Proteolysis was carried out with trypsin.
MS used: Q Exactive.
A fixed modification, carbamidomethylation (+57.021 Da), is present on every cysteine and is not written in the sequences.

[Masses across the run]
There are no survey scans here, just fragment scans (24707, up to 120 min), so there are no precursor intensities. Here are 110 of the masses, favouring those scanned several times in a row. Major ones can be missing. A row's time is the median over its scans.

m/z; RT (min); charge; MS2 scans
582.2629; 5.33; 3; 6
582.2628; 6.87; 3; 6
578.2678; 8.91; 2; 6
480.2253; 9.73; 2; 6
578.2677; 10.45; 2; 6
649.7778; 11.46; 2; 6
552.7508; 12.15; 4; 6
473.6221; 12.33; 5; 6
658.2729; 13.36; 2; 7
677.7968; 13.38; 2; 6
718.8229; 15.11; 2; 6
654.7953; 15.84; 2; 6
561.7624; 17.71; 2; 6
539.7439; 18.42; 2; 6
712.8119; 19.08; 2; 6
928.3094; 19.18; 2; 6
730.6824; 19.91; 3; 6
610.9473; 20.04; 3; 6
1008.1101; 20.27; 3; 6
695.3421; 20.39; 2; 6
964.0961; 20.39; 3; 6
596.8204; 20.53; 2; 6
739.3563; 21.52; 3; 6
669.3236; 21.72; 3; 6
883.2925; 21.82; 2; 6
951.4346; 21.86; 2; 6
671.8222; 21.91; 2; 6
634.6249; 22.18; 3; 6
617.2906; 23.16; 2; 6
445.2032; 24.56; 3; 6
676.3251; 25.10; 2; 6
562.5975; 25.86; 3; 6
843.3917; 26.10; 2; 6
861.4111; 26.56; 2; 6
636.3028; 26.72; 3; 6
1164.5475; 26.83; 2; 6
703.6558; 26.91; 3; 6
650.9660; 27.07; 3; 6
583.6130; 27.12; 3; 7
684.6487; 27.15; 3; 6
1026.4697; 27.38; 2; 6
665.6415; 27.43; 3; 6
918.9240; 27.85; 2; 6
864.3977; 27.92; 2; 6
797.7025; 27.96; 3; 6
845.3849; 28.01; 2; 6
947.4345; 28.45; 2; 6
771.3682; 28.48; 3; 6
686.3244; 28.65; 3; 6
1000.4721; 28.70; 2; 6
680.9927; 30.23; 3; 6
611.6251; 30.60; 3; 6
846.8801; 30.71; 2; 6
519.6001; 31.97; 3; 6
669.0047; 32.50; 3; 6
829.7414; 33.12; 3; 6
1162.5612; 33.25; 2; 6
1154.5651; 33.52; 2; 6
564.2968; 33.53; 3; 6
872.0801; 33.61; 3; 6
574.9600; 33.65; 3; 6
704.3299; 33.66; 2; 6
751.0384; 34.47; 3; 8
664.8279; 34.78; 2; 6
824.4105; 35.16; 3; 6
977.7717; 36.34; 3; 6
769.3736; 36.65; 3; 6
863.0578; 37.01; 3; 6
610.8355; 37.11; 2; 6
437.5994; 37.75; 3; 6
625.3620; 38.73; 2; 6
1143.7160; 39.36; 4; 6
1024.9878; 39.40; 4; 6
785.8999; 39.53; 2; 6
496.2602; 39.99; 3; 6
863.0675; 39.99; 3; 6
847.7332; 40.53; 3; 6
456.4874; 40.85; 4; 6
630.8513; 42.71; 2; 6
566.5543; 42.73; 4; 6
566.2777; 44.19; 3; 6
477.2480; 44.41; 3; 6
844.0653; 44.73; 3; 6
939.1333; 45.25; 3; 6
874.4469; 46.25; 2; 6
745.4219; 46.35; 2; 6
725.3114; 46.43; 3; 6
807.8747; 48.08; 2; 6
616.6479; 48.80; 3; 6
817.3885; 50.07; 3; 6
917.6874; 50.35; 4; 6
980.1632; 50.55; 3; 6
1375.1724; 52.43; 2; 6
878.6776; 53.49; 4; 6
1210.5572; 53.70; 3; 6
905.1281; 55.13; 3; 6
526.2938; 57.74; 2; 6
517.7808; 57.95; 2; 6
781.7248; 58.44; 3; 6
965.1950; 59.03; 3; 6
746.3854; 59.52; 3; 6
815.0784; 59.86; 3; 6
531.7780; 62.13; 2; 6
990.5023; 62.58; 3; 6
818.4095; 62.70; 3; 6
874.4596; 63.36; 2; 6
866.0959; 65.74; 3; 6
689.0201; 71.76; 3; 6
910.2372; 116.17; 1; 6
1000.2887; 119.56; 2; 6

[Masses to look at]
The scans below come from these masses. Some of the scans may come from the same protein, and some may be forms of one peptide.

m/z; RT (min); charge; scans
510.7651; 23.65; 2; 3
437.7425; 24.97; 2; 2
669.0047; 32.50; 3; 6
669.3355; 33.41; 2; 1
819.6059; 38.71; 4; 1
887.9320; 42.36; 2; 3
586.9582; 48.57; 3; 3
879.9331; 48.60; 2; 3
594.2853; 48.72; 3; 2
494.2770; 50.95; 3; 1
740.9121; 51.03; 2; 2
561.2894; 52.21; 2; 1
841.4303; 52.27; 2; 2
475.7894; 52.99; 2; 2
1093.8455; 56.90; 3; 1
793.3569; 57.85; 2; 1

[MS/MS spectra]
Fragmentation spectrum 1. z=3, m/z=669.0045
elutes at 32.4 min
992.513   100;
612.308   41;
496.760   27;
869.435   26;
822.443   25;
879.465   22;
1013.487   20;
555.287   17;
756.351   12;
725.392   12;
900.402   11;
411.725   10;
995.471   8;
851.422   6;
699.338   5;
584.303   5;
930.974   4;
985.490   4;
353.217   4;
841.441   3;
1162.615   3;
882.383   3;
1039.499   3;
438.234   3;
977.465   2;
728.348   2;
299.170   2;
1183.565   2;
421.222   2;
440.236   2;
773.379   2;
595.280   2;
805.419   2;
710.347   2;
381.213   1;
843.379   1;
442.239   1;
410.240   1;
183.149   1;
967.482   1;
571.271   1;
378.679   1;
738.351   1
Sequence: no reliable match

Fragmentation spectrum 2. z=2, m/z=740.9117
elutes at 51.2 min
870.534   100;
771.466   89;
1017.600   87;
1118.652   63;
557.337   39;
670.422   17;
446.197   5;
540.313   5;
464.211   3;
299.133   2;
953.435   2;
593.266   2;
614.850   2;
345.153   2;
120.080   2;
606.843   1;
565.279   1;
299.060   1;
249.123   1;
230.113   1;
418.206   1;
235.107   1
Sequence: FSQTFVTIPATLR
ID confidence: 99%
Fragment annotation:
- 870.534: y8
- 771.466: y7
- 1017.600: y9
- 1118.652: y10
- 557.337: y5
- 670.422: y6
- 446.197: b4-H2O
- 540.313: y5-NH3
- 464.211: b4
- 593.266: b5-H2O
- 614.850: y11-H2O++
- 345.153: b3-H2O
- 120.080: immonium F
- 249.123: TF internal
- 230.113: QT internal
- 235.107: b2

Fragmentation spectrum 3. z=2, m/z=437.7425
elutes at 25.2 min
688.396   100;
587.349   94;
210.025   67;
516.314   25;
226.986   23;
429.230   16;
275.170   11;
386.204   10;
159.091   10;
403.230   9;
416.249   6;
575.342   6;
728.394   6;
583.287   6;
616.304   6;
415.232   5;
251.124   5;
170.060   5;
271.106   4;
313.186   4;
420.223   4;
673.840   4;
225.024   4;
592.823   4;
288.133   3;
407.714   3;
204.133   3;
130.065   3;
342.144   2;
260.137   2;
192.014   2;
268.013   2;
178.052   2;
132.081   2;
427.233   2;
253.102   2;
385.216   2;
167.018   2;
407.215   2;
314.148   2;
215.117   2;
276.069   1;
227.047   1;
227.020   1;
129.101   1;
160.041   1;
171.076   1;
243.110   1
Sequence: WTAIQAGK
ID confidence: 99%
Fragment annotation:
- 688.396: y7
- 587.349: y6
- 516.314: y5
- 429.230: precursor-NH3++
- 275.170: y3
- 386.204: y4-NH3
- 159.091: immonium W
- 403.230: y4
- 583.287: b5-NH3
- 313.186: AIQ internal
- 288.133: b2
- 204.133: y2
- 260.137: a2
- 385.216: y4-H2O
- 129.101: y1-H2O

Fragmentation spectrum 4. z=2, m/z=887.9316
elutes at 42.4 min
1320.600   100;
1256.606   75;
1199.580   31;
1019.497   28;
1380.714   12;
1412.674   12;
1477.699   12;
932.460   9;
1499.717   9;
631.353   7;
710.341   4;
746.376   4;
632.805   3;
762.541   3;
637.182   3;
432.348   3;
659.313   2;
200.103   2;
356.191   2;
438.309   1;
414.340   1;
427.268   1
Sequence: AQVGVGPM(+15.99)SWDANLASR
ID confidence: 90%
Fragment annotation:
- 1320.600: y12
- 1256.606: y12-CH4SO
- 1199.580: y11-CH4SO
- 1019.497: y9
- 932.460: y8
- 631.353: y6
- 710.341: y13++
- 746.376: y7
- 200.103: b2
- 356.191: b4

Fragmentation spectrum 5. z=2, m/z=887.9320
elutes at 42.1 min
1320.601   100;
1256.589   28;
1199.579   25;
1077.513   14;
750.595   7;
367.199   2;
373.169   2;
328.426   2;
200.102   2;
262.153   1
Sequence: AQVGVGPM(+15.99)SWDANLASR
ID confidence: 60%
Other contenders: something unlisted [40%]
Fragment annotation:
- 1320.601: y12
- 1199.579: y11-CH4SO
- 200.102: b2
- 262.153: y2

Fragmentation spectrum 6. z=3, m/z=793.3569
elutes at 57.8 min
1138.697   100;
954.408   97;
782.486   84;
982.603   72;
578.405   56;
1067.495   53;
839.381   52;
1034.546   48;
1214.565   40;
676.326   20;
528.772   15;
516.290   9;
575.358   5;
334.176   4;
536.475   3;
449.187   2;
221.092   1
Sequence: WDQGYDVTAQFLDYCNNLR
ID confidence: 90%
Fragment annotation:
- 954.408: y7
- 1067.495: y8
- 839.381: y6
- 1214.565: y9
- 676.326: y5
- 516.290: y4
- 221.092: GY internal

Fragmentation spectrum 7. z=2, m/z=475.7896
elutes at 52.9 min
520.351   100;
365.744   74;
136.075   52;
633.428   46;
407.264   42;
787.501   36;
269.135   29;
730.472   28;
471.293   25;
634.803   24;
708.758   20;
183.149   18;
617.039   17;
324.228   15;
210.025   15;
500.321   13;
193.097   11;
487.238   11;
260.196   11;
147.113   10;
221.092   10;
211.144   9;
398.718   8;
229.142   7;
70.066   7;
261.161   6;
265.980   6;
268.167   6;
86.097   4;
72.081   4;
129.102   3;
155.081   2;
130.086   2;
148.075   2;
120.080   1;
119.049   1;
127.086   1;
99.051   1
Sequence: YGPLIFLK
ID confidence: 99%
Fragment annotation:
- 520.351: y4
- 365.744: y6++
- 136.075: immonium Y
- 633.428: y5
- 407.264: y3
- 787.501: y7
- 730.472: y6
- 471.293: PLIF internal
- 183.149: PL-CO internal
- 324.228: PLI internal
- 193.097: a2
- 260.196: y2
- 147.113: y1
- 221.092: b2
- 211.144: PL internal
- 70.066: immonium P
- 261.161: IF internal
- 268.167: GPL internal
- 86.097: immonium L/I
- 129.102: y1-H2O
- 155.081: GP internal
- 130.086: y1-NH3
- 120.080: immonium F
- 127.086: GP-CO internal

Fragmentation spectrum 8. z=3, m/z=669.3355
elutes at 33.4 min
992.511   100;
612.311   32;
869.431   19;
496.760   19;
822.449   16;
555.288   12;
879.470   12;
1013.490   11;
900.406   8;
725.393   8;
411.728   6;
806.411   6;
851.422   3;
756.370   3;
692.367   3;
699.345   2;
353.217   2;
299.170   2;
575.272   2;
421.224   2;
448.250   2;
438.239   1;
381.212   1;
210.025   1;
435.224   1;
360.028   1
Sequence: no reliable match

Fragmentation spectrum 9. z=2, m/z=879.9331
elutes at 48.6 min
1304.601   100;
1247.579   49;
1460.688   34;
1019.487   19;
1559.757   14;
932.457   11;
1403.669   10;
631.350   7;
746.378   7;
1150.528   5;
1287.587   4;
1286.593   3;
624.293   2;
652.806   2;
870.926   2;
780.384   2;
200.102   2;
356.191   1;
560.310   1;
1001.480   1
Against scan 4, the neutral mass is about 16.00 Da lighter. Recurring here: scan 4's b2, b4, y6, y7, y8 and y9. Shifted by that mass: scan 4's y12 to 1304.601.
Sequence: AQVGVGPMSWDANLASR
ID confidence: 99%
Fragment annotation:
- 1304.601: y12
- 1247.579: y11
- 1460.688: y14
- 1019.487: y9
- 1559.757: y15
- 932.457: y8
- 1403.669: y13
- 631.350: y6
- 746.378: y7
- 1150.528: y10
- 1287.587: y12-H2O M+1
- 1286.593: y12-H2O
- 624.293: y11++
- 652.806: y12++
- 870.926: precursor-H2O++
- 780.384: y15++
- 200.102: b2
- 356.191: b4
- 560.310: y5
- 1001.480: y9-H2O

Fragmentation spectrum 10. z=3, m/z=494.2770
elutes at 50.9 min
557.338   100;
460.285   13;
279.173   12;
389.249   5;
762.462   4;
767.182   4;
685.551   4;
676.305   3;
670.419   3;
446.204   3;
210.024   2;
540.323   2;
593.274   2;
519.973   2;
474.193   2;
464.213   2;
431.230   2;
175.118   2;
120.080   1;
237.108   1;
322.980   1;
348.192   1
Same neutral mass as scan 2, in a different charge state and at about the same time. Recurring here: scan 2's b4, y5 and y6.
Sequence: FSQTFVTIPATLR
ID confidence: 99%
Fragment annotation:
- 557.338: y5
- 460.285: y4
- 279.173: y5++
- 389.249: y3
- 670.419: y6
- 446.204: b4-H2O
- 593.274: b5-H2O
- 464.213: b4
- 175.118: y1
- 120.080: immonium F
- 348.192: TFV internal

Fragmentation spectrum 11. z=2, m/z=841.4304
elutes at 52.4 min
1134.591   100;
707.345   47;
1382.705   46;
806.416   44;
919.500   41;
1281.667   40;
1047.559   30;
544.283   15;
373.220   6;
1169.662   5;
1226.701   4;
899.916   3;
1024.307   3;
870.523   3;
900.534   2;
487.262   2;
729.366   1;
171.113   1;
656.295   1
Sequence: GLETFSQLVYGNPTR
ID confidence: 99%
Fragment annotation:
- 1134.591: y10
- 707.345: y6
- 1382.705: y12
- 806.416: y7
- 919.500: y8
- 1281.667: y11
- 1047.559: y9
- 544.283: y5
- 373.220: y3
- 487.262: y4
- 171.113: b2

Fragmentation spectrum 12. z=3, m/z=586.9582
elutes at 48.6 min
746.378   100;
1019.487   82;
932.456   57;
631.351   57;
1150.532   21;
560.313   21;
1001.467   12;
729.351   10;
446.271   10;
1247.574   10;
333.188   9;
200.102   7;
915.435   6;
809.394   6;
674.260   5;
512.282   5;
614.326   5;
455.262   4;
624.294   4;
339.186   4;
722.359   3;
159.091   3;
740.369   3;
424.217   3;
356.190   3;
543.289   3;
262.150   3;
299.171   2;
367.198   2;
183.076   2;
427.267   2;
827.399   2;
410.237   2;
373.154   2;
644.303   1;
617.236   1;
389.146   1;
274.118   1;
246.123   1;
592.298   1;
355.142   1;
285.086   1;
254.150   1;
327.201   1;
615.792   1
Same neutral mass as scan 9, at another charge and at about the same time. The peaks in common include scan 9's y5, y6, y7, y8, y9, y10, y11 and y11++.
Sequence: AQVGVGPMSWDANLASR
ID confidence: 99%
Fragment annotation:
- 746.378: y7
- 1019.487: y9
- 932.456: y8
- 631.351: y6
- 1150.532: y10
- 560.313: y5
- 729.351: y7-NH3
- 446.271: y4
- 1247.574: y11
- 333.188: y3
- 200.102: b2
- 915.435: y8-NH3
- 809.394: b9-H2O
- 512.282: b6
- 614.326: y6-NH3
- 455.262: b5
- 624.294: y11++
- 722.359: b8-H2O
- 159.091: immonium W
- 740.369: b8
- 356.190: b4
- 543.289: y5-NH3
- 262.150: y2
- 299.171: b3
- 183.076: b2-NH3
- 427.267: a5
- 827.399: b9
- 373.154: GPMS internal
- 617.236: PMSWD internal
- 389.146: SWD internal
- 274.118: SW internal
- 246.123: SW-CO internal
- 254.150: VGP internal

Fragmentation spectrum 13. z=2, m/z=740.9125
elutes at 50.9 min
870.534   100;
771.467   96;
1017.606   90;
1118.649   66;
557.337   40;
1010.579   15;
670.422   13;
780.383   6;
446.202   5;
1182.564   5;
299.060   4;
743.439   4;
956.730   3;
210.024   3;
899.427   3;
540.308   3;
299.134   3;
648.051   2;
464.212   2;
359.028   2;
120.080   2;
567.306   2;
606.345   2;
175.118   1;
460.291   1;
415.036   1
The same neutral mass as scan 10, in a different charge state and at about the same time. Shared peaks include scan 10's b4, y1, y5 and y6.
Sequence: FSQTFVTIPATLR
ID confidence: 99%
Fragment annotation:
- 870.534: y8
- 771.467: y7
- 1017.606: y9
- 1118.649: y10
- 557.337: y5
- 670.422: y6
- 446.202: b4-H2O
- 540.308: y5-NH3
- 464.212: b4
- 120.080: immonium F
- 175.118: y1

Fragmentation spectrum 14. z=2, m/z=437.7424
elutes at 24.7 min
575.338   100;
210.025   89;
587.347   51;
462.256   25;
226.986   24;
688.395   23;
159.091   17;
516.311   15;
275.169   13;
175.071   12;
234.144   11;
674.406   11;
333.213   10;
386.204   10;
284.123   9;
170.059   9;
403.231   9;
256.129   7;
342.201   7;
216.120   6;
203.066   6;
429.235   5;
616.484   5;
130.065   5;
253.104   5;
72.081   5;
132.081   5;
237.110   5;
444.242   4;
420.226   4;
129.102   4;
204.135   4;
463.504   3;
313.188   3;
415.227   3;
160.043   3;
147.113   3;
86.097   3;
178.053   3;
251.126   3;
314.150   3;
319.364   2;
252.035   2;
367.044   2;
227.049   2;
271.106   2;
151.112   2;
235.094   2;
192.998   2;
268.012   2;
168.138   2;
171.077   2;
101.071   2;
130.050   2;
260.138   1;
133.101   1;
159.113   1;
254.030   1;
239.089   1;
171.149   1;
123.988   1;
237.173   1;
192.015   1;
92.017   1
Same precursor as scan 3 and at about the same time. The peaks in common include that scan's y2, y3, y4, y5, y6 and y7.
Sequence: WTAIQAGK
ID confidence: 99%
Fragment annotation:
- 587.347: y6
- 688.395: y7
- 159.091: immonium W
- 516.311: y5
- 275.169: y3
- 386.204: y4-NH3
- 403.231: y4
- 129.102: y1-H2O
- 204.135: y2
- 313.188: AIQ internal
- 147.113: y1
- 86.097: immonium L/I
- 101.071: immonium Q
- 260.138: a2

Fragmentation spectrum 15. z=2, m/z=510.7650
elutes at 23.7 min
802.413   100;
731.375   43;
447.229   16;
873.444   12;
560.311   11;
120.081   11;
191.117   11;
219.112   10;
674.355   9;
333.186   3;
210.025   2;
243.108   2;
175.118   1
Sequence: FAAGNINSAR
ID confidence: 99%
Fragment annotation:
- 802.413: y8
- 731.375: y7
- 447.229: y4
- 873.444: y9
- 560.311: y5
- 120.081: immonium F
- 191.117: a2
- 219.112: b2
- 674.355: y6
- 333.186: y3
- 243.108: AGN internal
- 175.118: y1

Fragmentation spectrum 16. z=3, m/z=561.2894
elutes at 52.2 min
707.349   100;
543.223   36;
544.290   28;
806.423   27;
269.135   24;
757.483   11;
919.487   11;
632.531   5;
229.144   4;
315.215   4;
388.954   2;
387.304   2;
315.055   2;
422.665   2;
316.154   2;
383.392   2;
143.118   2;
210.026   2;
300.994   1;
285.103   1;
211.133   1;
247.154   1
Same neutral mass as scan 11, in a different charge state and at about the same time. The peaks in common include scan 11's y5, y6, y7 and y8.
Sequence: GLETFSQLVYGNPTR
ID confidence: 90%
Fragment annotation:
- 707.349: y6
- 544.290: y5
- 806.423: y7
- 919.487: y8
- 143.118: a2

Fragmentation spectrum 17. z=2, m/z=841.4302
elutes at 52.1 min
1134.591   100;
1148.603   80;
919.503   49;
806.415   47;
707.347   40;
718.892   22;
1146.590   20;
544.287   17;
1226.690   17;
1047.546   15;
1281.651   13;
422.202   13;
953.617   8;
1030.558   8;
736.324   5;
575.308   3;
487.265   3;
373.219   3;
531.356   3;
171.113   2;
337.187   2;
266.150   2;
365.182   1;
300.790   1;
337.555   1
Same precursor as scan 11 and at about the same time. Recurring here: that scan's y4, y5, y6, y7, y8, y9, y10 and y11.
Sequence: GLETFSQLVYGNPTR
ID confidence: 99%
Fragment annotation:
- 1134.591: y10
- 919.503: y8
- 806.415: y7
- 707.347: y6
- 544.287: y5
- 1047.546: y9
- 1281.651: y11
- 487.265: y4
- 373.219: y3
- 171.113: b2

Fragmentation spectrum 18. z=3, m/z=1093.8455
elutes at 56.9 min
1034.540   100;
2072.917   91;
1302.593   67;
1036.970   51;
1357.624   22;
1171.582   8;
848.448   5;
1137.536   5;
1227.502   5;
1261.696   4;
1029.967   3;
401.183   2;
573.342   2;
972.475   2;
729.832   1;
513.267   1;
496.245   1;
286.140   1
Sequence: VADLNYPSFSIPMETAWGEHADSSTPTVTR
ID confidence: 90%
Fragment annotation:
- 2072.917: y19
- 1302.593: y24++
- 1036.970: y19++
- 1357.624: y13
- 1171.582: y11
- 848.448: y8
- 573.342: y5
- 513.267: b5
- 496.245: b5-NH3
- 286.140: b3

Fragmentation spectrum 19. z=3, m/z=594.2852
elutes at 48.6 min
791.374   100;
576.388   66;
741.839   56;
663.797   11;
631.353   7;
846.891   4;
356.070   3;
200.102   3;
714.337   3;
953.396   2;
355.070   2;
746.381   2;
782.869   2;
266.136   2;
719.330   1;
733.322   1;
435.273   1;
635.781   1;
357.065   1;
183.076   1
Sequence: AQVGVGPMSWDANLASR with a sodium ion in place of a proton (+21.982 Da); the site is not settled
ID confidence: 40%
Other contenders: something unlisted [60%]
Fragment annotation:
- 791.374: y15++
- 741.839: y14++
- 663.797: y12++
- 631.353: y6
- 846.891: y16-NH3++
- 200.102: b2
- 782.869: y15-NH3++
- 733.322: y14-NH3++
- 183.076: b2-NH3

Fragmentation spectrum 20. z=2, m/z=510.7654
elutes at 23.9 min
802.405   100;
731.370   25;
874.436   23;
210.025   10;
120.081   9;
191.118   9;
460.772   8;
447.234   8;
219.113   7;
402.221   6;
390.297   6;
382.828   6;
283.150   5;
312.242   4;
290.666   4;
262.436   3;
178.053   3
Same precursor as scan 15 and at about the same time. Shared peaks include scan 15's b2, y4, y7 and y8.
Sequence: FAAGNINSAR
ID confidence: 90%
Fragment annotation:
- 802.405: y8
- 731.370: y7
- 120.081: immonium F
- 191.118: a2
- 447.234: y4
- 219.113: b2

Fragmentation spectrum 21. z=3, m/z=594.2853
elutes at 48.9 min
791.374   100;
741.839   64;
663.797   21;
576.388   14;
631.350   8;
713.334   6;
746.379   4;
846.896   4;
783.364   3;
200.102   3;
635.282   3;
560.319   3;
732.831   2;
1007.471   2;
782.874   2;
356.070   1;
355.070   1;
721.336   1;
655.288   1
Sequence: AQVGVGPMSWDANLASR + a sodium ion in place of a proton (+21.982 Da) (site open)
ID confidence: 40%
Other contenders: something unlisted [60%]
Fragment annotation:
- 791.374: y15++
- 741.839: y14++
- 663.797: y12++
- 631.350: y6
- 713.334: y13++
- 846.896: y16-NH3++
- 200.102: b2
- 635.282: y11++
- 560.319: y5
- 732.831: y14-H2O++
- 655.288: y12-NH3++

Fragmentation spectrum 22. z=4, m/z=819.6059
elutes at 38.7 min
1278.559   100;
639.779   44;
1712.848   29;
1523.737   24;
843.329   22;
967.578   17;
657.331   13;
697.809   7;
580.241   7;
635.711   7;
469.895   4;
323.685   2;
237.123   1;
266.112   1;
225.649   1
Sequence: NPAPTSCDFGGTAQLTYTDPSSGNCHYAASK
ID confidence: 60%
Other contenders: something unlisted [40%]
Fragment annotation:
- 1278.559: y12
- 639.779: y12++
- 843.329: b8
- 266.112: b3-NH3

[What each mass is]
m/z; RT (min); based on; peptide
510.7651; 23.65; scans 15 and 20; FAAGNINSAR
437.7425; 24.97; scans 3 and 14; WTAIQAGK
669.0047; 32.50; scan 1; no label
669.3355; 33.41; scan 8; no label
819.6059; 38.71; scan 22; NPAPTSCDFGGTAQLTYTDPSSGNCHYAASK (uncertain)
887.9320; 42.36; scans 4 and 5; AQVGVGPM(+15.99)SWDANLASR
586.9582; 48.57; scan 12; AQVGVGPMSWDANLASR
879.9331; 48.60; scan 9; AQVGVGPMSWDANLASR
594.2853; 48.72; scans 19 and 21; AQVGVGPMSWDANLASR plus a sodium ion in place of a proton (+21.982 Da), site not determined (only a guess)
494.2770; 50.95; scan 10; FSQTFVTIPATLR
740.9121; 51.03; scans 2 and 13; FSQTFVTIPATLR
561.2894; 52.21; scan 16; GLETFSQLVYGNPTR
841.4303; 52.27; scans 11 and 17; GLETFSQLVYGNPTR
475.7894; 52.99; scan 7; YGPLIFLK
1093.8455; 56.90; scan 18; VADLNYPSFSIPMETAWGEHADSSTPTVTR
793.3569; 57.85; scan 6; WDQGYDVTAQFLDYCNNLR